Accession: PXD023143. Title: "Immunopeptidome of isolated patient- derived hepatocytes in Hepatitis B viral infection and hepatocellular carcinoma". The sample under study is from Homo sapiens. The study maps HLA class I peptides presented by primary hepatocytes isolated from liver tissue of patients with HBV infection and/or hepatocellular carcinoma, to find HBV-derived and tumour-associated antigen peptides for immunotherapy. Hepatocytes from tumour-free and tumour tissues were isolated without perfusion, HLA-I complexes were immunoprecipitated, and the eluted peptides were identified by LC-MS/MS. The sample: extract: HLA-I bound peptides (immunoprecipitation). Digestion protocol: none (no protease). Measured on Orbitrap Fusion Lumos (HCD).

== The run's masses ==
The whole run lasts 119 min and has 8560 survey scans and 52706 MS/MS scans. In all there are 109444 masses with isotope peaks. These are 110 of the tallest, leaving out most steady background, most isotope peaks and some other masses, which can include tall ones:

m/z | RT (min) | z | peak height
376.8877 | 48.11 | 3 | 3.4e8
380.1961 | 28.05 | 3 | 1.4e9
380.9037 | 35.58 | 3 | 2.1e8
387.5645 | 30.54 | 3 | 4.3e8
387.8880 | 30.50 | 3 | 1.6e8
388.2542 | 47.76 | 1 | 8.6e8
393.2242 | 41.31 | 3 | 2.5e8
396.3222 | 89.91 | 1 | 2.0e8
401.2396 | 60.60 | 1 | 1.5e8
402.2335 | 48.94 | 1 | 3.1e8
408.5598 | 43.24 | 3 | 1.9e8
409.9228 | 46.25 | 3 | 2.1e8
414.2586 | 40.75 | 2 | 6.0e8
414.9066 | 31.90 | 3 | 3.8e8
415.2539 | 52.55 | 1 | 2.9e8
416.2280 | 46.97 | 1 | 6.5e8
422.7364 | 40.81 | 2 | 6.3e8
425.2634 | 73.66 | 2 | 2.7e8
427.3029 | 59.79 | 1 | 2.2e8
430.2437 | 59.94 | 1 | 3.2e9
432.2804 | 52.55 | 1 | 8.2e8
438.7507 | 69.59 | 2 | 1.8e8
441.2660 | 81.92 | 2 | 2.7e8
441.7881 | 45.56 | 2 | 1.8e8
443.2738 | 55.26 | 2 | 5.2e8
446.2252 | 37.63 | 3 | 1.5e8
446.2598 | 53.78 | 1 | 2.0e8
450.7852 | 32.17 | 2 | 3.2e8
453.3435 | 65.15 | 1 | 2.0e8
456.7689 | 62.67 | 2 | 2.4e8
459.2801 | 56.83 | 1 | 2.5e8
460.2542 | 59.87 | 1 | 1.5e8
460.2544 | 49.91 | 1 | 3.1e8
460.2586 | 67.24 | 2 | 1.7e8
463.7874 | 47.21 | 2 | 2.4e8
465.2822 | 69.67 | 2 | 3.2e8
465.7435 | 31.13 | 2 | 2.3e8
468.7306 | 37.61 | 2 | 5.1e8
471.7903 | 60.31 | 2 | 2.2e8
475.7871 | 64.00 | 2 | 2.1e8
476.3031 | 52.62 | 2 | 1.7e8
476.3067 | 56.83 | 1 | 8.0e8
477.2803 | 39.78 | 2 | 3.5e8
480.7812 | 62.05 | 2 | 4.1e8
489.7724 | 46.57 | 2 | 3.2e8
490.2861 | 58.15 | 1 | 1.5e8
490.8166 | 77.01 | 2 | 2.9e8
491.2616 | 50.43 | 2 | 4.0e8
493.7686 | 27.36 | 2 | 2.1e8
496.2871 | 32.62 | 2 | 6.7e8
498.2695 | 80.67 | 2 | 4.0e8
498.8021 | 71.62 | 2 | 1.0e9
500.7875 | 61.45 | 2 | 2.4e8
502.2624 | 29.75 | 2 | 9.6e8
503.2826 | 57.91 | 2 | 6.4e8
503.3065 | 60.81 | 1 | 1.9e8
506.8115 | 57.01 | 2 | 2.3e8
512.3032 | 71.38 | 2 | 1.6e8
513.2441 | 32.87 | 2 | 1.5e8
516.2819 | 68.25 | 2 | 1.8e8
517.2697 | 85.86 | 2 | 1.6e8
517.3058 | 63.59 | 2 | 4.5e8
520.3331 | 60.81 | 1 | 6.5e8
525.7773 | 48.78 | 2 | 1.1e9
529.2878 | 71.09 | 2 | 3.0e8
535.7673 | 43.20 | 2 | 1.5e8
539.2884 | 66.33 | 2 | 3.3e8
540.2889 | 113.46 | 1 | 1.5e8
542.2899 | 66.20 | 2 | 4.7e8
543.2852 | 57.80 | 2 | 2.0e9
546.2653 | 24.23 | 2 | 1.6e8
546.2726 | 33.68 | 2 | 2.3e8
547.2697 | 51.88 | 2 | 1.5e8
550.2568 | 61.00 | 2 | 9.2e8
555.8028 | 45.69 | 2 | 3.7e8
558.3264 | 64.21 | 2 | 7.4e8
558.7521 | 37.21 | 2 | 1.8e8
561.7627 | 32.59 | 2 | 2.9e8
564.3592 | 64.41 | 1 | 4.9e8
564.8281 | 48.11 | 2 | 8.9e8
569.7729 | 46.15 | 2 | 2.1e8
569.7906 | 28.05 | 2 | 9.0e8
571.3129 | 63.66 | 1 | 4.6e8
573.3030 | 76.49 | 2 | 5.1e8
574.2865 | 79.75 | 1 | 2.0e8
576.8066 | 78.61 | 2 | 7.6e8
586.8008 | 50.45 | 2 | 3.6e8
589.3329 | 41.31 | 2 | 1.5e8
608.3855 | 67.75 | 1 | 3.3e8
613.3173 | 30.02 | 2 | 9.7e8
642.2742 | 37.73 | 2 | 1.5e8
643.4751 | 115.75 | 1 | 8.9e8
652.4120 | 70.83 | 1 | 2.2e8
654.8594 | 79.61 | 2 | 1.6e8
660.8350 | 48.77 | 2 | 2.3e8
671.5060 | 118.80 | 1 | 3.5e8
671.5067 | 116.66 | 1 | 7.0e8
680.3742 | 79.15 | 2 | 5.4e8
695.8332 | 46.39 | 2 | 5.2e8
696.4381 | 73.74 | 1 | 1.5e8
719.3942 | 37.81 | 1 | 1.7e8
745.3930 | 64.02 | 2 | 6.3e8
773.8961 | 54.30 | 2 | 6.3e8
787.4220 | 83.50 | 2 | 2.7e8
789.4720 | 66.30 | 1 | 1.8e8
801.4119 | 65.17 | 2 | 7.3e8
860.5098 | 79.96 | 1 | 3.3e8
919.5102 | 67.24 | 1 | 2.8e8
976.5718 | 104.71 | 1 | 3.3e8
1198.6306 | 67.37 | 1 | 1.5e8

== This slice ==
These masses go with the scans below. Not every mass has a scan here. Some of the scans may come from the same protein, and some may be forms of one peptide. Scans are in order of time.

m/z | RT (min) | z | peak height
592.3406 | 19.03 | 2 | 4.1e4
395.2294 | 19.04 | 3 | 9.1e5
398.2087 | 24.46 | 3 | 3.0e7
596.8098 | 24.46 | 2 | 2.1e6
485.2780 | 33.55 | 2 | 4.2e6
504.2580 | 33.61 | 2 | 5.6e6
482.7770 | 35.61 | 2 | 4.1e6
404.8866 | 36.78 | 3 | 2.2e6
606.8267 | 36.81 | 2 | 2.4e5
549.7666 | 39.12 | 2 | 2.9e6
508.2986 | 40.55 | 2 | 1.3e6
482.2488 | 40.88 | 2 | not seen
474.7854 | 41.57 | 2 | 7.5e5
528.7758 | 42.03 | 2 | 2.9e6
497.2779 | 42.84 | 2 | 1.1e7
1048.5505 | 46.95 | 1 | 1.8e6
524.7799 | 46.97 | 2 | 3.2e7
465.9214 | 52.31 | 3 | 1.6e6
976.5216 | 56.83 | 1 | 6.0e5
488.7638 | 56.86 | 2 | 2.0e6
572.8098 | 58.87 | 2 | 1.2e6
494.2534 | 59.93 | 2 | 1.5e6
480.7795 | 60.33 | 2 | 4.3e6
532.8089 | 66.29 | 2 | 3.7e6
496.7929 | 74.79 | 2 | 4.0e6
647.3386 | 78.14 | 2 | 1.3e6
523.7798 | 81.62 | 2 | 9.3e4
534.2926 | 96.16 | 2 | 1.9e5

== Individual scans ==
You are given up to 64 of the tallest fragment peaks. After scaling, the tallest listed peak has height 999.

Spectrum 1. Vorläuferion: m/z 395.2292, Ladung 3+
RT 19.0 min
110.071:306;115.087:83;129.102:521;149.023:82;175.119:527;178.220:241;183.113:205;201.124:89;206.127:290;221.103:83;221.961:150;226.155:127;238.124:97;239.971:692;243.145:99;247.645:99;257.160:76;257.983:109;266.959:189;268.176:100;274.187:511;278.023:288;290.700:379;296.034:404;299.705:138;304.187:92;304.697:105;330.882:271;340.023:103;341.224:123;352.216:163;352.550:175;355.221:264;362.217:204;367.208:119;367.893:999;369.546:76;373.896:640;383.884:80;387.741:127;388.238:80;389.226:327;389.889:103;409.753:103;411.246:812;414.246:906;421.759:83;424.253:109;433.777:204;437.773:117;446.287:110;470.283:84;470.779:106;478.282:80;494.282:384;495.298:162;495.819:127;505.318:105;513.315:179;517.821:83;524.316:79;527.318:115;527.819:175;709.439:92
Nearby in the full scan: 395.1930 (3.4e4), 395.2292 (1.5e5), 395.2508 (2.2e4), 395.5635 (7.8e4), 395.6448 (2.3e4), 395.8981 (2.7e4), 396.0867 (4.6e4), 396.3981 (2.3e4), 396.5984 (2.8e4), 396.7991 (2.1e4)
Assigned peaks:
| m/z | ion |
|---|---|
| 175.119 | y1 |
| 274.187 | y2 |
| 411.246 | y3 |
| 206.127 | y3++ |
| 478.282 | y7++ |
| 527.819 | y8++ |
| 352.216 | y8+++ |
| 513.315 | b4 |
| 257.160 | b4++ |
| 494.282 | y4-CH4SO |
| 446.287 | y7-CH4SO++ |
| 495.819 | y8-CH4SO++ |
| 367.208 | b3-H2O |
| 495.298 | b4-H2O |
| 304.697 | b5-H2O++ |
| 709.439 | b6-CH4SO |
| 201.124 | a2 |
| 373.896 | precursor-CH4SO+++ |
| 389.226 | precursor-H2O+++ |
| 110.071 | immonium H |
| 352.550 | y8+++ M+1 |
Best hit: EVRKLM[+15.9949]HVR (near certain)
From: NADH dehydrogenase [ubiquinone] 1 beta subcomplex subunit 5, mitochondrial (NDUFB5, O43674)

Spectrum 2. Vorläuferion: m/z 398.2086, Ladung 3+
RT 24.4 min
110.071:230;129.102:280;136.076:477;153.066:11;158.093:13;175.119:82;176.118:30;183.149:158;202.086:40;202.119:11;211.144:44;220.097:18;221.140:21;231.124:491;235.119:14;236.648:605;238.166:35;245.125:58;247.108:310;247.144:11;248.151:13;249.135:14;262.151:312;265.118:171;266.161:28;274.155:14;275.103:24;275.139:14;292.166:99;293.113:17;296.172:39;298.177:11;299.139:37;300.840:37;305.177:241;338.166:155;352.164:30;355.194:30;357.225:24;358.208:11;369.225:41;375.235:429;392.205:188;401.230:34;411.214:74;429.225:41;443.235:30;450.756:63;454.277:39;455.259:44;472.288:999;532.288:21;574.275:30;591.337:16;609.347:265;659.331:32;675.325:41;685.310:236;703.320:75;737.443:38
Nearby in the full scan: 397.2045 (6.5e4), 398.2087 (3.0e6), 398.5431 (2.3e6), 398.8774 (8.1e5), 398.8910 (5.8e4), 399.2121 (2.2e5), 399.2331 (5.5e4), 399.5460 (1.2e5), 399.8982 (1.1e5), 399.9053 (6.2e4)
Assigned peaks:
| m/z | ion |
|---|---|
| 175.119 | y1 |
| 262.151 | y2 |
| 375.235 | y3 |
| 472.288 | y4 |
| 236.648 | y4++ |
| 609.347 | y5 |
| 305.177 | y5++ |
| 737.443 | y6 |
| 369.225 | y6++ |
| 450.756 | y7++ |
| 300.840 | y7+++ |
| 532.288 | y8++ |
| 355.194 | y8+++ |
| 293.113 | b2 |
| 158.093 | y1-NH3 |
| 245.125 | y2-NH3 |
| 357.225 | y3-H2O |
| 358.208 | y3-NH3 |
| 454.277 | y4-H2O |
| 455.259 | y4-NH3 |
| 591.337 | y5-H2O |
| 296.172 | y5-H2O++ |
| 275.103 | b2-H2O |
| 703.320 | b5-H2O |
| 352.164 | b5-H2O++ |
| 265.118 | a2 |
| 392.205 | precursor-H2O+++ |
| 183.149 | internal PI-CO |
| 211.144 | internal PI |
| 235.119 | internal HP |
| 238.166 | internal KH-CO |
| 266.161 | internal KH |
| 292.166 | internal YK |
| 298.177 | internal PIS |
| 429.225 | internal YKH |
| 110.071 | immonium H |
| 136.076 | immonium Y |
Best hit: EYYKHPISR (near certain)
From: NADH dehydrogenase [ubiquinone] 1 beta subcomplex subunit 5, mitochondrial (NDUFB5, O43674)

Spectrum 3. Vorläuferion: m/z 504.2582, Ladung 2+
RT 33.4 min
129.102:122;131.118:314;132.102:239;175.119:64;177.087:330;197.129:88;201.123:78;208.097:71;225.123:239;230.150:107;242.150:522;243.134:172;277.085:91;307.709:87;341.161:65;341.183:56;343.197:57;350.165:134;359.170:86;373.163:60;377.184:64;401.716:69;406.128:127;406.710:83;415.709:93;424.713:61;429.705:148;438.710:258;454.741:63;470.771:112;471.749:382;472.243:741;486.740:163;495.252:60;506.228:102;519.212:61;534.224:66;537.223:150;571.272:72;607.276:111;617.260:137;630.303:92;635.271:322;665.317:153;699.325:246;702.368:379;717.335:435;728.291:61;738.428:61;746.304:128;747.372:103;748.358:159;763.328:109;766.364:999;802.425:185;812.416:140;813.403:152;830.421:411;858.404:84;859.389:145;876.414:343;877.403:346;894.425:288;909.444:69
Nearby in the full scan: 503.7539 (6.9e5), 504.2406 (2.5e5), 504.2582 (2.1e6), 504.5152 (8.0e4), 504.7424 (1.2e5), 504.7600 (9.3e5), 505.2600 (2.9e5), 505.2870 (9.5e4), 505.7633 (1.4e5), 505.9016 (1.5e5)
Assigned peaks:
| m/z | ion |
|---|---|
| 132.102 | y1 |
| 537.223 | y4 |
| 665.317 | y5 |
| 766.364 | y6 |
| 894.425 | y7 |
| 242.150 | b2 |
| 343.197 | b3 |
| 747.372 | b6 |
| 876.414 | b7 |
| 438.710 | b7++ |
| 243.134 | y2-H2O |
| 519.212 | y4-H2O |
| 702.368 | y6-CH4SO |
| 748.358 | y6-H2O |
| 830.421 | y7-CH4SO |
| 877.403 | y7-NH3 |
| 225.123 | b2-NH3 |
| 812.416 | b7-CH4SO |
| 858.404 | b7-H2O |
| 859.389 | b7-NH3 |
| 429.705 | b7-H2O++ |
| 495.252 | precursor-H2O++ |
| 377.184 | internal TKM[+15.9949] |
| 406.128 | internal M[+15.9949]EE |
| 506.228 | internal TKM[+15.9949]E |
| 534.224 | internal KM[+15.9949]EE |
Best hit: IQTKM[+15.9949]EEI (near certain)
From: Alpha-actinin-4 (ACTN4, O43707) (or a close relative)

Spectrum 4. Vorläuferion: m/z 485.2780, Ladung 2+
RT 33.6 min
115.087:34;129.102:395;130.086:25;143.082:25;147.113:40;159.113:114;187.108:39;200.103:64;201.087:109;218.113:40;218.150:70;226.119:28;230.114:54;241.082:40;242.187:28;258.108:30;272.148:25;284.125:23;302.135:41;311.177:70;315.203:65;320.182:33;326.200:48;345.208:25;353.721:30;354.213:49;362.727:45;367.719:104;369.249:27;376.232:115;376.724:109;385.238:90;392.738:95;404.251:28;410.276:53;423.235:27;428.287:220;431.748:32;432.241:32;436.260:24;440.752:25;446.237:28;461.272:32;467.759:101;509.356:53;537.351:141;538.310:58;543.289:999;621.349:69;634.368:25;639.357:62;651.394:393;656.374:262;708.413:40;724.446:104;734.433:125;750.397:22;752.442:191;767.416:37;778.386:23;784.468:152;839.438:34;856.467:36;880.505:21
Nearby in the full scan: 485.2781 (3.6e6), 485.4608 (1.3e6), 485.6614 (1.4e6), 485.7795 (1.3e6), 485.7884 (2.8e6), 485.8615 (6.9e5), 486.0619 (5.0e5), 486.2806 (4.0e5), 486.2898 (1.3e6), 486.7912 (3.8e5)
Assigned peaks:
| m/z | ion |
|---|---|
| 218.113 | y2 |
| 856.467 | y8 |
| 537.351 | b5 |
| 651.394 | b6 |
| 326.200 | b6++ |
| 752.442 | b7 |
| 376.724 | b7++ |
| 880.505 | b8 |
| 440.752 | b8++ |
| 200.103 | y2-H2O |
| 201.087 | y2-NH3 |
| 302.135 | y3-NH3 |
| 839.438 | y8-NH3 |
| 634.368 | b6-NH3 |
| 734.433 | b7-H2O |
| 367.719 | b7-H2O++ |
| 431.748 | b8-H2O++ |
| 432.241 | b8-NH3++ |
| 509.356 | a5 |
| 724.446 | a7 |
| 538.310 | internal PRAVN |
| 639.357 | internal PRAVNT |
Best hit: LPRAVNTQA (near certain)
From: Sorting nexin-2 (SNX2, O60749)

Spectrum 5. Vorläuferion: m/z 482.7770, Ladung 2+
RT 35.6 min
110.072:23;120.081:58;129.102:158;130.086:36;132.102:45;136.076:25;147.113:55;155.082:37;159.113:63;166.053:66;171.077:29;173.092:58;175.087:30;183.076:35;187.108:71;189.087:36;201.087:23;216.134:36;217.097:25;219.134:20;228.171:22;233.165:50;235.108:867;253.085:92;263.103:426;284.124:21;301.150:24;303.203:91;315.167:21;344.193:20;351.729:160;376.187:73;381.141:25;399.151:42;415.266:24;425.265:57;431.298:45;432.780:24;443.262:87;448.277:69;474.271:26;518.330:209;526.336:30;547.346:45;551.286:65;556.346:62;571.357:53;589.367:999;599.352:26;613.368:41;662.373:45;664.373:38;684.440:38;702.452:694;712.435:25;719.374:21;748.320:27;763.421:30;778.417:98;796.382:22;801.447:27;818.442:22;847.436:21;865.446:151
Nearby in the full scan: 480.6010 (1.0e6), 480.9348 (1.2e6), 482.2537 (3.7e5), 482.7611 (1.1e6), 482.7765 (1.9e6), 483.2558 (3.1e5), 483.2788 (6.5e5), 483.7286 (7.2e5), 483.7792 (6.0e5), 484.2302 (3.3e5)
Assigned peaks:
| m/z | ion |
|---|---|
| 147.113 | y1 |
| 303.203 | y3 |
| 431.298 | y4 |
| 518.330 | y5 |
| 589.367 | y6 |
| 702.452 | y7 |
| 351.729 | y7++ |
| 425.265 | y8++ |
| 263.103 | b2 |
| 376.187 | b3 |
| 719.374 | b7 |
| 818.442 | b8 |
| 129.102 | y1-H2O |
| 130.086 | y1-NH3 |
| 228.171 | y2-H2O |
| 571.357 | y6-H2O |
| 684.440 | y7-H2O |
| 235.108 | a2 |
| 216.134 | internal SK |
| 344.193 | internal ASKG |
| 120.081 | immonium F |
Best hit: DFIASKGVK (near certain)
From: Alpha-actinin-4 (ACTN4, O43707) (or a close relative)

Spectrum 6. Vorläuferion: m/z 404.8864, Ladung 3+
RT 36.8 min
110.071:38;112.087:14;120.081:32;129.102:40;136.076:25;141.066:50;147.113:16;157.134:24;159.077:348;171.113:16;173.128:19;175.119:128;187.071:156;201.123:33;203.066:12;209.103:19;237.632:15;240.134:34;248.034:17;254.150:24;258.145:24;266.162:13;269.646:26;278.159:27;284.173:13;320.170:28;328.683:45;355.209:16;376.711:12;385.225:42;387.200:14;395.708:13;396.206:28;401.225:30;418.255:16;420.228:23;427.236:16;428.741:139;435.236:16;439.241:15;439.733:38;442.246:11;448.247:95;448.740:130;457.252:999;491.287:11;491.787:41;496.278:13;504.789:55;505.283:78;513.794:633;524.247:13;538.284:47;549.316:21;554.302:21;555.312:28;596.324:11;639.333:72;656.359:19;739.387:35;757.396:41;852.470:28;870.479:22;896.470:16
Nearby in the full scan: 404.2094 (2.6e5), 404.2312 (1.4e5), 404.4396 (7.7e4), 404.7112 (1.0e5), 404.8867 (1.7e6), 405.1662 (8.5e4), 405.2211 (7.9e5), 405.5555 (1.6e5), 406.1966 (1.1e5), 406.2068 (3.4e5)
Assigned peaks:
| m/z | ion |
|---|---|
| 175.119 | y1 |
| 418.255 | y3 |
| 555.312 | y4 |
| 278.159 | y4++ |
| 656.359 | y5 |
| 328.683 | y5++ |
| 385.225 | y6++ |
| 428.741 | y7++ |
| 457.252 | y8++ |
| 513.794 | y9++ |
| 549.316 | y10++ |
| 187.071 | b2 |
| 401.225 | y3-NH3 |
| 538.284 | y4-NH3 |
| 269.646 | y4-NH3++ |
| 639.333 | y5-NH3 |
| 320.170 | y5-NH3++ |
| 376.711 | y6-NH3++ |
| 420.228 | y7-NH3++ |
| 896.470 | y8-NH3 |
| 448.247 | y8-H2O++ |
| 448.740 | y8-NH3++ |
| 504.789 | y9-H2O++ |
| 505.283 | y9-NH3++ |
| 159.077 | a2 |
| 171.113 | internal LG |
| 173.128 | internal SL-CO |
| 201.123 | internal SL |
| 240.134 | internal LGS-H2O |
| 258.145 | internal LGS |
| 110.071 | immonium H |
| 112.087 | immonium R-NH3 |
Best hit: DALGSLTHSRR (near certain)
From: Alpha-actinin-4 (ACTN4, O43707)

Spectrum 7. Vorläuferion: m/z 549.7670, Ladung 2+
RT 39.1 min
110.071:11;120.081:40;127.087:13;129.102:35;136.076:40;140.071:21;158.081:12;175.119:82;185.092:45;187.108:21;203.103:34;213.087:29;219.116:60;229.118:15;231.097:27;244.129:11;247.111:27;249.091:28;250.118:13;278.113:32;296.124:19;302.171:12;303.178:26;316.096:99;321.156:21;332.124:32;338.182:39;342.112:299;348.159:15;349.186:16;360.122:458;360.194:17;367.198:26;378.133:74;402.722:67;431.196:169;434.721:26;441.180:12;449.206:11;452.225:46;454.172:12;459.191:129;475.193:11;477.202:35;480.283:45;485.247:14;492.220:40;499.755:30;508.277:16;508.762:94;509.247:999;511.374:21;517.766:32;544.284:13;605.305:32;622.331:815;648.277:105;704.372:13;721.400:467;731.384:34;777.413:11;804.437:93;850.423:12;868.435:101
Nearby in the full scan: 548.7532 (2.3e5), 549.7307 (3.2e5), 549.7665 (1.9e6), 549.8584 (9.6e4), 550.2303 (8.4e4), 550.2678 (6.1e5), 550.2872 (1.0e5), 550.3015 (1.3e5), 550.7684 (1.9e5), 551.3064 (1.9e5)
Assigned peaks:
| m/z | ion |
|---|---|
| 175.119 | y1 |
| 338.182 | y2 |
| 452.225 | y3 |
| 509.247 | y4 |
| 622.331 | y5 |
| 721.400 | y6 |
| 868.435 | y7 |
| 434.721 | y7++ |
| 485.247 | y8++ |
| 231.097 | b2 |
| 378.133 | b3 |
| 477.202 | b4 |
| 321.156 | y2-NH3 |
| 492.220 | y4-NH3 |
| 605.305 | y5-NH3 |
| 704.372 | y6-NH3 |
| 804.437 | y7-CH4SO |
| 402.722 | y7-CH4SO++ |
| 213.087 | b2-H2O |
| 360.122 | b3-H2O |
| 459.191 | b4-H2O |
| 203.103 | a2 |
| 449.206 | a4 |
| 517.766 | precursor-CH4SO++ |
| 219.116 | internal M[+15.9949]V-CO |
| 247.111 | internal M[+15.9949]V |
| 249.091 | internal TM[+15.9949] |
| 250.118 | internal NY-CO |
| 278.113 | internal NY |
| 348.159 | internal TM[+15.9949]V |
| 360.194 | internal M[+15.9949]VI |
| 136.076 | immonium Y |
Best hit: ETM[+15.9949]VIGNYR (near certain)
From: Transmembrane emp24 domain-containing protein 9 (TMED9, Q9BVK6) (or a close relative)

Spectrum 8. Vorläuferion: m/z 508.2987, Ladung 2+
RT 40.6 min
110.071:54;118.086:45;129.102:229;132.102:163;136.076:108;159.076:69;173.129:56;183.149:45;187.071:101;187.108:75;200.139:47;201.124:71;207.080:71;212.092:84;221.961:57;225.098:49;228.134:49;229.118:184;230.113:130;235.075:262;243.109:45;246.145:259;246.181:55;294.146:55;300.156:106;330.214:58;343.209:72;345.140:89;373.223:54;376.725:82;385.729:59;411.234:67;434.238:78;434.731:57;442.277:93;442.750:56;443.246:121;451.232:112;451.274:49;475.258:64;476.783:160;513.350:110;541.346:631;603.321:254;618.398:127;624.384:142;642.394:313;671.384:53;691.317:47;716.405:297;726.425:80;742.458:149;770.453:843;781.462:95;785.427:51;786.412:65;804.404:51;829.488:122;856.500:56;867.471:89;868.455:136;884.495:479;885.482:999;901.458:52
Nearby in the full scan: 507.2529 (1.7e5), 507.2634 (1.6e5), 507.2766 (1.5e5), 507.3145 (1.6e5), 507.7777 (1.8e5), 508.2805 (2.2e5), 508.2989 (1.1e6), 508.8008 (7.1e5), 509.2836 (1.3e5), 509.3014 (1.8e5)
Assigned peaks:
| m/z | ion |
|---|---|
| 132.102 | y1 |
| 246.145 | y2 |
| 829.488 | y7 |
| 187.108 | b2 |
| 343.209 | b3 |
| 442.277 | b4 |
| 541.346 | b5 |
| 642.394 | b6 |
| 770.453 | b7 |
| 385.729 | b7++ |
| 884.495 | b8 |
| 442.750 | b8++ |
| 228.134 | y2-H2O |
| 229.118 | y2-NH3 |
| 624.384 | b6-H2O |
| 376.725 | b7-H2O++ |
| 867.471 | b8-NH3 |
| 434.238 | b8-NH3++ |
| 513.350 | a5 |
| 742.458 | a7 |
| 856.500 | a8 |
| 173.129 | internal VT-CO |
| 201.124 | internal VT |
| 230.113 | internal TQ |
| 243.109 | internal QN |
Best hit: VSRVVTQNI (near certain)
From: Cell cycle and apoptosis regulator protein 2 (CCAR2, Q8N163)

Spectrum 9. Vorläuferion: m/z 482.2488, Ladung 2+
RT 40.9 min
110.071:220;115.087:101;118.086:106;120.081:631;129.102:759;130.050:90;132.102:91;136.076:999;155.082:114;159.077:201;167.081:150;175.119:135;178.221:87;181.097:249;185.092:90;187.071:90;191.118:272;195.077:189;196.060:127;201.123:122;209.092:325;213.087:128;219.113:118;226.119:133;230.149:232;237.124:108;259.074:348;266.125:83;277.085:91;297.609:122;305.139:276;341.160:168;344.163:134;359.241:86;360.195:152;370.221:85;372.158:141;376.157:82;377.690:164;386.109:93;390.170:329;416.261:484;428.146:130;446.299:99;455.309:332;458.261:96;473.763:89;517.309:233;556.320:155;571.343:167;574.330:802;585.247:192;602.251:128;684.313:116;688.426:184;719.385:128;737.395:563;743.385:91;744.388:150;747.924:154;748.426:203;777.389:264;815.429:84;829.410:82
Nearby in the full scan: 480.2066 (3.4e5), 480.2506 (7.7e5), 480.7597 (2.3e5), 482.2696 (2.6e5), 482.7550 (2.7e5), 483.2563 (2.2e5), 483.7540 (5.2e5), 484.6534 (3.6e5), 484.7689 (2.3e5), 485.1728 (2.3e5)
Assigned peaks:
| m/z | ion |
|---|---|
| 359.241 | y3 |
| 416.261 | y4 |
| 517.309 | y5 |
| 574.330 | y6 |
| 737.395 | y7 |
| 390.170 | b3 |
| 556.320 | y6-H2O |
| 719.385 | y7-H2O |
| 360.195 | y7-H2O++ |
| 209.092 | b2-H2O |
| 372.158 | b3-H2O |
| 136.076 | immonium Y |
Best hit: EPYGTGLRA (near certain)
From: KN motif and ankyrin repeat domain-containing protein 2 (KANK2, Q63ZY3)

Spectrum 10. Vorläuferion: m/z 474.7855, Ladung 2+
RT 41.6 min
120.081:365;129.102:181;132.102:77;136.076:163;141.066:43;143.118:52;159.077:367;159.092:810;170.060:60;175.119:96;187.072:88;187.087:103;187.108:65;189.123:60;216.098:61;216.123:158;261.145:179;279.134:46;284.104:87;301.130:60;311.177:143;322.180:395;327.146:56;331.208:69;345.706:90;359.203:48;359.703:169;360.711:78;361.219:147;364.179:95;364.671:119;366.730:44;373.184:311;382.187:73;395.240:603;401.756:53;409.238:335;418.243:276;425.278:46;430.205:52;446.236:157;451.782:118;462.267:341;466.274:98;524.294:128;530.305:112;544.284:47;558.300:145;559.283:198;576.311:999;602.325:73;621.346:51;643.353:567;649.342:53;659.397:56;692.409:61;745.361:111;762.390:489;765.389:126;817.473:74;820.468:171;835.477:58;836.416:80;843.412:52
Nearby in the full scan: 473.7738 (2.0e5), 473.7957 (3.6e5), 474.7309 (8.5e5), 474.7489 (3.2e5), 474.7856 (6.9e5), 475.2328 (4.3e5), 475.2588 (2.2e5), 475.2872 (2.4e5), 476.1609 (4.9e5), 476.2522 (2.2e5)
Assigned peaks:
| m/z | ion |
|---|---|
| 132.102 | y1 |
| 189.123 | y2 |
| 692.409 | y6 |
| 820.468 | y7 |
| 659.397 | b5 |
| 817.473 | b7 |
| 409.238 | b7++ |
| 466.274 | precursor-NH3++ |
| 120.081 | immonium F |
Best hit: KQRVFTGI (very likely)
From: Cell cycle and apoptosis regulator protein 2 (CCAR2, Q8N163)

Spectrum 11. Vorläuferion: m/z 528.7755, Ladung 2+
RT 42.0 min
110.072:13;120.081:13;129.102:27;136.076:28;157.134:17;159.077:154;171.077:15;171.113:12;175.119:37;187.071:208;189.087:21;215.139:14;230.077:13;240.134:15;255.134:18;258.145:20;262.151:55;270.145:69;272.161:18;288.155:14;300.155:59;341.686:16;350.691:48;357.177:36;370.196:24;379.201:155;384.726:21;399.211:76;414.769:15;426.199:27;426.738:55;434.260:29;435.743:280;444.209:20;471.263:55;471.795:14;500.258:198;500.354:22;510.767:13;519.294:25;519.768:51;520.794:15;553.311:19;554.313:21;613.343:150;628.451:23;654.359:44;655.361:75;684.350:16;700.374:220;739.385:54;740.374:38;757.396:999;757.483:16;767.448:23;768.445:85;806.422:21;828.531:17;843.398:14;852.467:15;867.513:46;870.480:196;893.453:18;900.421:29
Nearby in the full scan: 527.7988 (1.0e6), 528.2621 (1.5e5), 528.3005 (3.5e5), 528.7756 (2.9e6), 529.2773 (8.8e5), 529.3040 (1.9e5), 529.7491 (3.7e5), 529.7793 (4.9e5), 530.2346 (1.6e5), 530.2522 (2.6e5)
Against scan 6, the neutral mass is about 156.10 Da lighter. The peaks in common include that scan's b2 and y1. Moved by the same mass, divided by the ion's charge: scan 6's y3 to 262.151 (y2 here), y4 to 399.211 (y3 here), y5 to 500.258 (y4 here), y7++ to 350.691 (y6++ here), y8++ to 379.201 (y7++ here).
Assigned peaks:
| m/z | ion |
|---|---|
| 175.119 | y1 |
| 262.151 | y2 |
| 399.211 | y3 |
| 500.258 | y4 |
| 613.343 | y5 |
| 700.374 | y6 |
| 350.691 | y6++ |
| 757.396 | y7 |
| 379.201 | y7++ |
| 870.480 | y8 |
| 435.743 | y8++ |
| 471.263 | y9++ |
| 187.071 | b2 |
| 300.155 | b3 |
| 357.177 | b4 |
| 444.209 | b5 |
| 341.686 | y6-H2O++ |
| 739.385 | y7-H2O |
| 740.374 | y7-NH3 |
| 370.196 | y7-H2O++ |
| 852.467 | y8-H2O |
| 426.738 | y8-H2O++ |
| 426.199 | b5-H2O |
| 159.077 | a2 |
| 272.161 | a3 |
| 519.768 | precursor-H2O++ |
| 171.113 | internal LG |
| 215.139 | internal LT |
| 240.134 | internal LGS-H2O |
| 258.145 | internal LGS |
| 110.072 | immonium H |
Best hit: DALGSLTHSR (near certain)
From: Alpha-actinin-4 (ACTN4, O43707)

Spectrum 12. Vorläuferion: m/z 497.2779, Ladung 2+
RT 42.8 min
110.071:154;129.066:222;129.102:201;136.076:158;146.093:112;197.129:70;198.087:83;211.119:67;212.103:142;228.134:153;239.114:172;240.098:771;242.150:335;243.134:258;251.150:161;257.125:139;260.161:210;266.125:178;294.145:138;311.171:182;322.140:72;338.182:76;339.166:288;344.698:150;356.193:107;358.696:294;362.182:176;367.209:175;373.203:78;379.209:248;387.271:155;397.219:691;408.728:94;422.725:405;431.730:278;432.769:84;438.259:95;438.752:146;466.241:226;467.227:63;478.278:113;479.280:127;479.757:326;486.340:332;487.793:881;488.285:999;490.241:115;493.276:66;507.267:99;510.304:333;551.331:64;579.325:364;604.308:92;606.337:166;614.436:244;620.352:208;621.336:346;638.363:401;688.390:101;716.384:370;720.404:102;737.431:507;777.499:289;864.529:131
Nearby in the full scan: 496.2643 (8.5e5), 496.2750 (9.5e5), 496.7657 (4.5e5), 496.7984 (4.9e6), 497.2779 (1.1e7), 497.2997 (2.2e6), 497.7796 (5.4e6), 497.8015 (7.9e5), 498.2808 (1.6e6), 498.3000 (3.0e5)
Assigned peaks:
| m/z | ion |
|---|---|
| 260.161 | y2 |
| 397.219 | y3 |
| 510.304 | y4 |
| 638.363 | y5 |
| 737.431 | y6 |
| 257.125 | b2 |
| 356.193 | b3 |
| 431.730 | b7++ |
| 242.150 | y2-H2O |
| 243.134 | y2-NH3 |
| 379.209 | y3-H2O |
| 493.276 | y4-NH3 |
| 621.336 | y5-NH3 |
| 311.171 | y5-NH3++ |
| 720.404 | y6-NH3 |
| 239.114 | b2-H2O |
| 240.098 | b2-NH3 |
| 338.182 | b3-H2O |
| 339.166 | b3-NH3 |
| 466.241 | b4-H2O |
| 467.227 | b4-NH3 |
| 579.325 | b5-H2O |
| 716.384 | b6-H2O |
| 358.696 | b6-H2O++ |
| 422.725 | b7-H2O++ |
| 228.134 | internal QV |
| 251.150 | internal IH |
| 266.125 | internal HQ |
| 478.278 | internal VQIH |
| 507.267 | internal QIHQ |
| 110.071 | immonium H |
Best hit: QQVQIHQI (near certain)
From: Protein BANP (BANP, Q8N9N5)
Probable second peptide in the scan: QSYKVRLV (2+), giving y3 387.271, y4 486.340, y5 614.436, y6 777.499, y7 864.529

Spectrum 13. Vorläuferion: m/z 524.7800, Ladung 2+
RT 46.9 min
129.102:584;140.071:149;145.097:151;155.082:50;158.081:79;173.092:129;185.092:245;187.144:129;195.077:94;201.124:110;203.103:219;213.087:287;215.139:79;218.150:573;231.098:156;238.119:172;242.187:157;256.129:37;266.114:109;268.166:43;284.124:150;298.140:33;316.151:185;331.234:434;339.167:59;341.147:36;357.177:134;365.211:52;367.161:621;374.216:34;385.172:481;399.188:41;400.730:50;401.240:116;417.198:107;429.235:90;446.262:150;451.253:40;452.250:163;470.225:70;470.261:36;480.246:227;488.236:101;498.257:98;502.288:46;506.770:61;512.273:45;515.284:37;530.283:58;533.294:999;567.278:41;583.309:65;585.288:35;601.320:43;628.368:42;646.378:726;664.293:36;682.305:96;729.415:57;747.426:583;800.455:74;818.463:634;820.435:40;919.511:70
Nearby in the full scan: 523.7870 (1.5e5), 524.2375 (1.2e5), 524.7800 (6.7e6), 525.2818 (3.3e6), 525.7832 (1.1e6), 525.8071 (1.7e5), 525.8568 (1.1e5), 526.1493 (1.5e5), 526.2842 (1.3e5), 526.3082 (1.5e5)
Assigned peaks:
| m/z | ion |
|---|---|
| 218.150 | y2 |
| 331.234 | y3 |
| 446.262 | y4 |
| 533.294 | y5 |
| 646.378 | y6 |
| 747.426 | y7 |
| 374.216 | y7++ |
| 818.463 | y8 |
| 919.511 | y9 |
| 231.098 | b2 |
| 201.124 | y2-NH3 |
| 429.235 | y4-NH3 |
| 515.284 | y5-H2O |
| 628.368 | y6-H2O |
| 729.415 | y7-H2O |
| 365.211 | y7-H2O++ |
| 800.455 | y8-H2O |
| 400.730 | y8-H2O++ |
| 451.253 | y9-H2O++ |
| 213.087 | b2-H2O |
| 284.124 | b3-H2O |
| 385.172 | b4-H2O |
| 498.257 | b5-H2O |
| 585.288 | b6-H2O |
| 203.103 | a2 |
| 145.097 | internal TA-CO |
| 155.082 | internal TA-H2O |
| 173.092 | internal TA |
| 187.144 | internal TL-CO |
| 215.139 | internal TL |
| 242.187 | internal IK |
| 298.140 | internal LSD-H2O |
| 316.151 | internal LSD |
| 417.198 | internal TLSD |
Best hit: ETATLSDIKA (near certain)
From: Alpha-actinin-4 (ACTN4, O43707)

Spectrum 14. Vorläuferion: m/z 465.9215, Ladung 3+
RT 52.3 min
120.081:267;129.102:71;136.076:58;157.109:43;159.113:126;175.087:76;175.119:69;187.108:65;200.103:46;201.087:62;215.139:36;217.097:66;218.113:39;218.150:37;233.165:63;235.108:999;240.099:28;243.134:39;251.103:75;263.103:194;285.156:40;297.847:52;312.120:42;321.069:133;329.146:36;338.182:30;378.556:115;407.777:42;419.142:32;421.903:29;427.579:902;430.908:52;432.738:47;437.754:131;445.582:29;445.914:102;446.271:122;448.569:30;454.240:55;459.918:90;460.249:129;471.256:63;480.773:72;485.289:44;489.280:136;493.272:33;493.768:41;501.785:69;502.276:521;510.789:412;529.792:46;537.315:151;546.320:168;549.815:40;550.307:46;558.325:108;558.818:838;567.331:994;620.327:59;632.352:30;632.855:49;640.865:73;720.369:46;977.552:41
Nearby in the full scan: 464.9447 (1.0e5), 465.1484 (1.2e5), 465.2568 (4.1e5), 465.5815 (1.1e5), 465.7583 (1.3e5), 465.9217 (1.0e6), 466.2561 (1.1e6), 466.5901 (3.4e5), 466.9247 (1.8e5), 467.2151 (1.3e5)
Assigned peaks:
| m/z | ion |
|---|---|
| 175.119 | y1 |
| 338.182 | y2 |
| 446.271 | y6++ |
| 510.789 | y7++ |
| 567.331 | y8++ |
| 378.556 | y8+++ |
| 640.865 | y9++ |
| 427.579 | y9+++ |
| 263.103 | b2 |
| 529.792 | b8++ |
| 157.109 | y1-H2O |
| 437.754 | y6-NH3++ |
| 501.785 | y7-H2O++ |
| 502.276 | y7-NH3++ |
| 558.325 | y8-H2O++ |
| 558.818 | y8-NH3++ |
| 632.352 | y9-NH3++ |
| 235.108 | a2 |
| 459.918 | precursor-H2O+++ |
| 460.249 | precursor-NH3+++ |
| 215.139 | internal LE-CO |
| 243.134 | internal LE |
| 120.081 | immonium F |
| 136.076 | immonium Y |
Best hit: DFLELQRRYR (near certain)
From: Cell cycle and apoptosis regulator protein 2 (CCAR2, Q8N163)

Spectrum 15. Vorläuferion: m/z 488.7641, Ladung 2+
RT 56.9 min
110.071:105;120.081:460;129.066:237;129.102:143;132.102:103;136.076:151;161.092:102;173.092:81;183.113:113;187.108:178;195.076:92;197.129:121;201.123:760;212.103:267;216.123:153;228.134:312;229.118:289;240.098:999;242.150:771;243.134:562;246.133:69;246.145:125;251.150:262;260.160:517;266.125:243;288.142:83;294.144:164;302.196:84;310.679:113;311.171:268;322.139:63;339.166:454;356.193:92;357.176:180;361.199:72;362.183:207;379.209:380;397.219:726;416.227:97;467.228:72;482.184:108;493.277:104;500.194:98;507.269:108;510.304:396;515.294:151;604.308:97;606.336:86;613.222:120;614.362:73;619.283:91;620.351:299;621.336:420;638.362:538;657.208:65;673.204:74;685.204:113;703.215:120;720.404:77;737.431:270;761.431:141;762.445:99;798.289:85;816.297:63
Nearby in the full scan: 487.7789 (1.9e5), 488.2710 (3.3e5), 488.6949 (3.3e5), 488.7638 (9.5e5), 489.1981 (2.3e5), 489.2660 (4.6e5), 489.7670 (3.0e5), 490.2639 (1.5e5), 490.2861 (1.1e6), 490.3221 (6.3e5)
Against scan 12, this peptide measures about 17.03 Da lighter. Recurring here: scan 12's y2, y3, y4, y5 and y6. Shifted by that mass: that scan's b2 to 240.098, b3 to 339.166.
Assigned peaks:
| m/z | ion |
|---|---|
| 132.102 | y1 |
| 260.160 | y2 |
| 397.219 | y3 |
| 510.304 | y4 |
| 638.362 | y5 |
| 737.431 | y6 |
| 240.098 | b2 |
| 339.166 | b3 |
| 467.228 | b4 |
| 242.150 | y2-H2O |
| 243.134 | y2-NH3 |
| 379.209 | y3-H2O |
| 493.277 | y4-NH3 |
| 621.336 | y5-NH3 |
| 720.404 | y6-NH3 |
| 322.139 | b3-NH3 |
| 212.103 | a2 |
| 311.171 | a3 |
| 228.134 | internal QV |
| 251.150 | internal IH |
| 266.125 | internal HQ |
| 356.193 | internal QVQ |
| 507.269 | internal QIHQ |
| 110.071 | immonium H |
Best hit: [-17.0265]-QQVQIHQI (near certain)
From: Protein BANP (BANP, Q8N9N5)

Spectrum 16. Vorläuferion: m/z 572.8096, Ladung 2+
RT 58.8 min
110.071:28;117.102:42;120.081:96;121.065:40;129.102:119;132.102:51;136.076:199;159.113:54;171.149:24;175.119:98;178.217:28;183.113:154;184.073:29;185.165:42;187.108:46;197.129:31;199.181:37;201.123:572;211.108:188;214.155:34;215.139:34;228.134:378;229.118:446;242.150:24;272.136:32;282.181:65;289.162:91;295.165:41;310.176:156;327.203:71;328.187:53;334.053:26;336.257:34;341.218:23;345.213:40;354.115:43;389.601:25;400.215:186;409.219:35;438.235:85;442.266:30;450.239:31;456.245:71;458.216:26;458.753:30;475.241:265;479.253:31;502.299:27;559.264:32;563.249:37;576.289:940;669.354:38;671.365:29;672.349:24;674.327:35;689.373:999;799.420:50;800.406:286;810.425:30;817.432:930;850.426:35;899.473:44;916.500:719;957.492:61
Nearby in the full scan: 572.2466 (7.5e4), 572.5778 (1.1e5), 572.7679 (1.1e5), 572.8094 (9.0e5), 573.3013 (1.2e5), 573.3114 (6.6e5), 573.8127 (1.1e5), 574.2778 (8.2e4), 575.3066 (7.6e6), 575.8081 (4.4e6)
Assigned peaks:
| m/z | ion |
|---|---|
| 175.119 | y1 |
| 289.162 | y2 |
| 475.241 | y3 |
| 576.289 | y4 |
| 689.373 | y5 |
| 817.432 | y6 |
| 409.219 | y6++ |
| 916.500 | y7 |
| 458.753 | y7++ |
| 229.118 | b2 |
| 328.187 | b3 |
| 456.245 | b4 |
| 272.136 | y2-NH3 |
| 458.216 | y3-NH3 |
| 559.264 | y4-NH3 |
| 671.365 | y5-H2O |
| 672.349 | y5-NH3 |
| 799.420 | y6-H2O |
| 800.406 | y6-NH3 |
| 400.215 | y6-H2O++ |
| 899.473 | y7-NH3 |
| 450.239 | y7-NH3++ |
| 211.108 | b2-H2O |
| 310.176 | b3-H2O |
| 438.235 | b4-H2O |
| 201.123 | a2 |
| 197.129 | internal IT-H2O |
| 214.155 | internal QI-CO |
| 215.139 | internal IT |
| 228.134 | internal VQ |
| 242.150 | internal QI |
| 327.203 | internal VVQ |
| 341.218 | internal VQI |
| 442.266 | internal VQIT |
Best hit: EVVQITWNR (near certain)
From: 116 kDa U5 small nuclear ribonucleoprotein component (EFTUD2, Q15029)

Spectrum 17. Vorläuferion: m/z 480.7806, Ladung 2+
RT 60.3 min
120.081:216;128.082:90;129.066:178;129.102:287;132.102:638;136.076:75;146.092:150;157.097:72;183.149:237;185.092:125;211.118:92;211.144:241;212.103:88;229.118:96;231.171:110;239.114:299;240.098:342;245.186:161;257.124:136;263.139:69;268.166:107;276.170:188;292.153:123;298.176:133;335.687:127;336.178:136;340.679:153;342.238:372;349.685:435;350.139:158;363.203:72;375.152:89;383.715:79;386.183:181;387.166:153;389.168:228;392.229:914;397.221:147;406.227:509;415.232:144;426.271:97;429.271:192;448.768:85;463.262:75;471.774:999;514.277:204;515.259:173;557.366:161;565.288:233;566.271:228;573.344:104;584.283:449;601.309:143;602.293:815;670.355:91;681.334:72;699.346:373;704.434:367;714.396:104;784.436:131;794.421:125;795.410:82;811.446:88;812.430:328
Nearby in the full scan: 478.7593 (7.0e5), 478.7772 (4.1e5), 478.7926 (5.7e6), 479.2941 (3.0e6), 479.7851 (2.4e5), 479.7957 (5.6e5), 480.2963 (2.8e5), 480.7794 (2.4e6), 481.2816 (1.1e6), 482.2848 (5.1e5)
Assigned peaks:
| m/z | ion |
|---|---|
| 132.102 | y1 |
| 245.186 | y2 |
| 342.238 | y3 |
| 429.271 | y4 |
| 557.366 | y5 |
| 704.434 | y6 |
| 257.124 | b2 |
| 415.232 | b7++ |
| 239.114 | b2-H2O |
| 240.098 | b2-NH3 |
| 386.183 | b3-H2O |
| 387.166 | b3-NH3 |
| 514.277 | b4-H2O |
| 515.259 | b4-NH3 |
| 601.309 | b5-H2O |
| 602.293 | b5-NH3 |
| 699.346 | b6-NH3 |
| 349.685 | b6-H2O++ |
| 811.446 | b7-H2O |
| 812.430 | b7-NH3 |
| 406.227 | b7-H2O++ |
| 471.774 | precursor-H2O++ |
| 157.097 | internal SP-CO |
| 183.149 | internal PL-CO |
| 185.092 | internal SP |
| 211.144 | internal PL |
| 276.170 | internal FK |
| 298.176 | internal SPL |
| 363.203 | internal FKS |
| 426.271 | internal KSPL |
| 120.081 | immonium F |
Best hit: QQFKSPLL (near certain)
From: Translocation protein SEC63 homolog (SEC63, Q9UGP8)

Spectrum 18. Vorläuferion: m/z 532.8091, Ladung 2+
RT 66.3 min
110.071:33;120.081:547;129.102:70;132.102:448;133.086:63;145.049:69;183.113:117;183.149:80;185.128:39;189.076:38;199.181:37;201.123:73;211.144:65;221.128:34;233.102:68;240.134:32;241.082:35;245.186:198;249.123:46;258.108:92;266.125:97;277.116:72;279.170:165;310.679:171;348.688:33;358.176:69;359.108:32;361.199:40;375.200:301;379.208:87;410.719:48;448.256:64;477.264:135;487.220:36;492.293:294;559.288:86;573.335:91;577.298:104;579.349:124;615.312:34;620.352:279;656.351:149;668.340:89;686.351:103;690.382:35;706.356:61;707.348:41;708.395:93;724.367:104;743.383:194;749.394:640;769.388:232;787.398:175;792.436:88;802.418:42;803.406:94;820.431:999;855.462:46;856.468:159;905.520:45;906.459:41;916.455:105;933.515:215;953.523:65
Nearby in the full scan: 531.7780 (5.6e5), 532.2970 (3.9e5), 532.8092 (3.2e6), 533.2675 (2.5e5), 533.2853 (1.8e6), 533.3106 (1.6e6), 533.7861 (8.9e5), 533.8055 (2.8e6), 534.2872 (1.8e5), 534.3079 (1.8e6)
Assigned peaks:
| m/z | ion |
|---|---|
| 132.102 | y1 |
| 245.186 | y2 |
| 266.125 | b2 |
| 379.208 | b3 |
| 492.293 | b4 |
| 620.352 | b5 |
| 310.679 | b5++ |
| 749.394 | b6 |
| 375.200 | b6++ |
| 820.431 | b7 |
| 410.719 | b7++ |
| 933.515 | b8 |
| 361.199 | b3-H2O |
| 802.418 | b7-H2O |
| 803.406 | b7-NH3 |
| 792.436 | a7 |
| 905.520 | a8 |
| 185.128 | internal AL |
| 258.108 | internal QE |
| 110.071 | immonium H |
Best hit: HQLIQEALI (near certain)
From: Alpha-actinin-4 (ACTN4, O43707) (or a close relative)

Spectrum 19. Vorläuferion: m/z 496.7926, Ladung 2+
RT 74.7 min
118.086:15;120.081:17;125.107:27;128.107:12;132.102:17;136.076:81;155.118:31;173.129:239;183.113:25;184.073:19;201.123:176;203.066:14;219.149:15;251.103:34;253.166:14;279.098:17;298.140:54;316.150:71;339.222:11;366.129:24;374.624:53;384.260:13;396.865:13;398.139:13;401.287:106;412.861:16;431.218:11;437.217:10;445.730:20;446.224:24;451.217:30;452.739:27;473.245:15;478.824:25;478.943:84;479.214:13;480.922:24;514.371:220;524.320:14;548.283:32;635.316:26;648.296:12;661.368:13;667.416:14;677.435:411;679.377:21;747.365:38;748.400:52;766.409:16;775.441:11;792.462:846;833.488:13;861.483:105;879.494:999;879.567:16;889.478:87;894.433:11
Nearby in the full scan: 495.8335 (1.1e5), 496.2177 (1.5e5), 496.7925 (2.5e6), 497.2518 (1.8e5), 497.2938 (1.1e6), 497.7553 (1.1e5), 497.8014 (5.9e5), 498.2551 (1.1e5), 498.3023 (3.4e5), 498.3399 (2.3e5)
Assigned peaks:
| m/z | ion |
|---|---|
| 132.102 | y1 |
| 401.287 | y3 |
| 514.371 | y4 |
| 677.435 | y5 |
| 339.222 | y5++ |
| 792.462 | y6 |
| 879.494 | y7 |
| 201.123 | b2 |
| 316.150 | b3 |
| 479.214 | b4 |
| 748.400 | b6 |
| 861.483 | b7 |
| 384.260 | y3-NH3 |
| 775.441 | y6-NH3 |
| 183.113 | b2-H2O |
| 298.140 | b3-H2O |
| 173.129 | a2 |
| 451.217 | a4 |
| 833.488 | a7 |
| 203.066 | internal SD |
| 251.103 | internal DY-CO |
| 279.098 | internal DY |
| 366.129 | internal SDY |
| 548.283 | internal DYIR |
| 136.076 | immonium Y |
Best hit: LSDYIRLI (likely); alternatively LSDYIRLL (long shot)
Mass alone cannot separate the I and L versions.
From: Sorting nexin-2 (SNX2, O60749) (or a close relative)

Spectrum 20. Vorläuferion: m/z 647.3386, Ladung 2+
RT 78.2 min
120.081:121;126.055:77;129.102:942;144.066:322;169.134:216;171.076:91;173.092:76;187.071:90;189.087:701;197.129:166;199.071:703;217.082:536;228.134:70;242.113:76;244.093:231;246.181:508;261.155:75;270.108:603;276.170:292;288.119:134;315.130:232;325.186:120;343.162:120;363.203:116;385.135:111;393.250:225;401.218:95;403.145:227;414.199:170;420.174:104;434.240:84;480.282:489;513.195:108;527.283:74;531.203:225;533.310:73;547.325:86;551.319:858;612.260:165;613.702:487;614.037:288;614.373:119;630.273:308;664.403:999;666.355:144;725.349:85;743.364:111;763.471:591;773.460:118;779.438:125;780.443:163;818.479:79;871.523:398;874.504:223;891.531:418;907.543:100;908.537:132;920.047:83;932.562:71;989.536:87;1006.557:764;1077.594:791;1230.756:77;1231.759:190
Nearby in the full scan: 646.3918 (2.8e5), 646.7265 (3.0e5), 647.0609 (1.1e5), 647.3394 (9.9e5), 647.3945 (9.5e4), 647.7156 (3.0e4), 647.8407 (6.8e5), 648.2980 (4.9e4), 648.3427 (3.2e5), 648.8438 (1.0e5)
Assigned peaks:
| m/z | ion |
|---|---|
| 246.181 | y2 |
| 393.250 | y3 |
| 480.282 | y4 |
| 551.319 | y5 |
| 664.403 | y6 |
| 763.471 | y7 |
| 891.531 | y8 |
| 1006.557 | y9 |
| 1077.594 | y10 |
| 217.082 | b2 |
| 288.119 | b3 |
| 403.145 | b4 |
| 531.203 | b5 |
| 630.273 | b6 |
| 743.364 | b7 |
| 533.310 | y5-H2O |
| 874.504 | y8-NH3 |
| 989.536 | y9-NH3 |
| 199.071 | b2-H2O |
| 270.108 | b3-H2O |
| 385.135 | b4-H2O |
| 513.195 | b5-H2O |
| 612.260 | b6-H2O |
| 725.349 | b7-H2O |
| 189.087 | a2 |
| 173.092 | internal TA |
| 187.071 | internal AD |
| 228.134 | internal QV |
| 244.093 | internal DQ |
| 276.170 | internal FK |
| 315.130 | internal ADQ |
| 343.162 | internal DQV |
| 363.203 | internal SFK |
| 414.199 | internal ADQV |
| 434.240 | internal ASFK |
| 120.081 | immonium F |
Best hit: DTADQVIASFKV (near certain)
From: Alpha-actinin-4 (ACTN4, O43707)

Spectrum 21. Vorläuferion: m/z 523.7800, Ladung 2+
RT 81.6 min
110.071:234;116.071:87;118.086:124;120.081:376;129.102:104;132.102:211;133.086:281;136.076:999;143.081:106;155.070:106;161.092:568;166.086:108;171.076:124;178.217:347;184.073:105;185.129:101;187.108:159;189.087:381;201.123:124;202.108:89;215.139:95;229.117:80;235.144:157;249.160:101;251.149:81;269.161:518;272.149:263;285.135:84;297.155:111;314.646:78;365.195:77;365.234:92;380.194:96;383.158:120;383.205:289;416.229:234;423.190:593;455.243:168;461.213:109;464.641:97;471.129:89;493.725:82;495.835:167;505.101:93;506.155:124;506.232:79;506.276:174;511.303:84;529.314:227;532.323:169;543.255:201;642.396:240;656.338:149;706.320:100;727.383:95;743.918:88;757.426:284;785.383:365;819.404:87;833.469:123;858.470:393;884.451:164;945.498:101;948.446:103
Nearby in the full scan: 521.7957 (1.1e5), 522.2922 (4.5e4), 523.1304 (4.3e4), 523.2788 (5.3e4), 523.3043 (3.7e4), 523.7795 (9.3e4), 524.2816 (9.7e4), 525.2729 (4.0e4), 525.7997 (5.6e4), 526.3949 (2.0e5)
Assigned peaks:
| m/z | ion |
|---|---|
| 132.102 | y1 |
| 269.161 | y2 |
| 416.229 | y3 |
| 529.314 | y4 |
| 642.396 | y5 |
| 757.426 | y6 |
| 858.470 | y7 |
| 945.498 | y8 |
| 189.087 | b2 |
| 251.149 | y2-H2O |
| 511.303 | y4-H2O |
| 171.076 | b2-H2O |
| 161.092 | a2 |
| 110.071 | immonium H |
| 120.081 | immonium F |
Best hit: TSTDLLFHL (near certain)
From: DNA polymerase alpha subunit B (POLA2, Q14181)

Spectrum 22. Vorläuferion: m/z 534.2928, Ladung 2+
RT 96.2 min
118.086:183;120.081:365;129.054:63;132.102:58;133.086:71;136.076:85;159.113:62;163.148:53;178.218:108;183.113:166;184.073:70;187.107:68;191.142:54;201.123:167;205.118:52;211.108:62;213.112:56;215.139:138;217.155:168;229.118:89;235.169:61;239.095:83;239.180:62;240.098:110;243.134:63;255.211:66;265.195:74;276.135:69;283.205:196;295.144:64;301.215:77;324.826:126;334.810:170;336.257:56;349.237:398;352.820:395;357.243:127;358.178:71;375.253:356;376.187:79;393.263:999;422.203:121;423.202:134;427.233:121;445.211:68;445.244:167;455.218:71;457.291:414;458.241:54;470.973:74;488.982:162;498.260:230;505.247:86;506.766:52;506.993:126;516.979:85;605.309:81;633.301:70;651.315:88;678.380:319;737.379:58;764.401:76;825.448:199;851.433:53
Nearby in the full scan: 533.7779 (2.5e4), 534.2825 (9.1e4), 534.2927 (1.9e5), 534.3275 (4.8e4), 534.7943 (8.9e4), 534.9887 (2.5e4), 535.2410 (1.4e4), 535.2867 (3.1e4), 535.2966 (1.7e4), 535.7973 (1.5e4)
Assigned peaks:
| m/z | ion |
|---|---|
| 118.086 | y1 |
| 217.155 | y2 |
| 229.118 | b2 |
| 376.187 | b3 |
| 651.315 | b5 |
| 764.401 | b6 |
| 851.433 | b7 |
| 211.108 | b2-H2O |
| 358.178 | b3-H2O |
| 505.247 | b4-H2O |
| 633.301 | b5-H2O |
| 201.123 | a2 |
| 120.081 | immonium F |
Best hit: EVFFQLSVV (very likely)
From: Cell cycle and apoptosis regulator protein 2 (CCAR2, Q8N163)

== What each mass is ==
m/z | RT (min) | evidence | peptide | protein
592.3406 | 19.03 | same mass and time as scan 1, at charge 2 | EVRKLM[+15.9949]HVR | NDUFB5
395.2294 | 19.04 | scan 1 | EVRKLM[+15.9949]HVR | NDUFB5
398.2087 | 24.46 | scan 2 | EYYKHPISR | NDUFB5
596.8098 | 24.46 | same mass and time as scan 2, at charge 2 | EYYKHPISR | NDUFB5
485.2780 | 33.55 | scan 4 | LPRAVNTQA | SNX2
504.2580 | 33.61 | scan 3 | IQTKM[+15.9949]EEI | ACTN4 (or a close relative)
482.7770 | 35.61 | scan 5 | DFIASKGVK | ACTN4 (or a close relative)
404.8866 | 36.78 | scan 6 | DALGSLTHSRR | ACTN4
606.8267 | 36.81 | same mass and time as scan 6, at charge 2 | DALGSLTHSRR | ACTN4
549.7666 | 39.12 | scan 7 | ETM[+15.9949]VIGNYR | TMED9 (or a close relative)
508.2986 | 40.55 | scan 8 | VSRVVTQNI | CCAR2
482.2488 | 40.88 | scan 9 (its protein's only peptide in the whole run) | EPYGTGLRA | KANK2 (rests on one peptide)
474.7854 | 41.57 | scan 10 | KQRVFTGI | CCAR2
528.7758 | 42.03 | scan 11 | DALGSLTHSR | ACTN4
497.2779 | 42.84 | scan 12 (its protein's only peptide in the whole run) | QQVQIHQI | BANP (rests on one peptide)
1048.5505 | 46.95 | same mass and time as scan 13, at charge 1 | ETATLSDIKA | ACTN4
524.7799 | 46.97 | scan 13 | ETATLSDIKA | ACTN4
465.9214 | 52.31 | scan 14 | DFLELQRRYR | CCAR2
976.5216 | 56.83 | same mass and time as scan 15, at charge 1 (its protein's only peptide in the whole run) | [-17.0265]-QQVQIHQI | BANP (rests on one peptide)
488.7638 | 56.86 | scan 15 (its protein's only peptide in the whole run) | [-17.0265]-QQVQIHQI | BANP (rests on one peptide)
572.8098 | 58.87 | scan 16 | EVVQITWNR | EFTUD2
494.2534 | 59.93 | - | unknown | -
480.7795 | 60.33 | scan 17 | QQFKSPLL | SEC63
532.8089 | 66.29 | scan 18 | HQLIQEALI | ACTN4 (or a close relative)
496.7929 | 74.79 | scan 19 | LSDYIRLI (I or L uncertain) | SNX2 (or a close relative)
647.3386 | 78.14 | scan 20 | DTADQVIASFKV | ACTN4
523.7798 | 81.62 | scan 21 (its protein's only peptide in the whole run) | TSTDLLFHL | POLA2 (rests on one peptide)
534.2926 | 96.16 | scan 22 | EVFFQLSVV | CCAR2

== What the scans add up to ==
- Scans 1 and 2: 2 peptides of NADH dehydrogenase [ubiquinone] 1 beta subcomplex subunit 5, mitochondrial (NDUFB5, O43674). These scans cover residues 111-119 and 155-163 of its 189 residues.
- Scans 3, 5, 6, 11, 13, 18 and 20: 7 peptides of Alpha-actinin-4 (ACTN4, O43707). These scans cover residues 117-125, 442-451, 503-513, 665-672, 711-719 and 843-854 of its 911 residues. 3 of the peptides could also come from a close relative.
- Scans 4 and 19: 2 peptides of Sorting nexin-2 (SNX2, O60749). These scans cover residues 267-275 and 393-400 of its 519 residues. 1 of the peptides could also come from a close relative.
- Scans 8, 10, 14 and 22: 4 peptides of Cell cycle and apoptosis regulator protein 2 (CCAR2, Q8N163). These scans cover residues 54-61, 75-83, 239-248 and 745-753 of its 923 residues.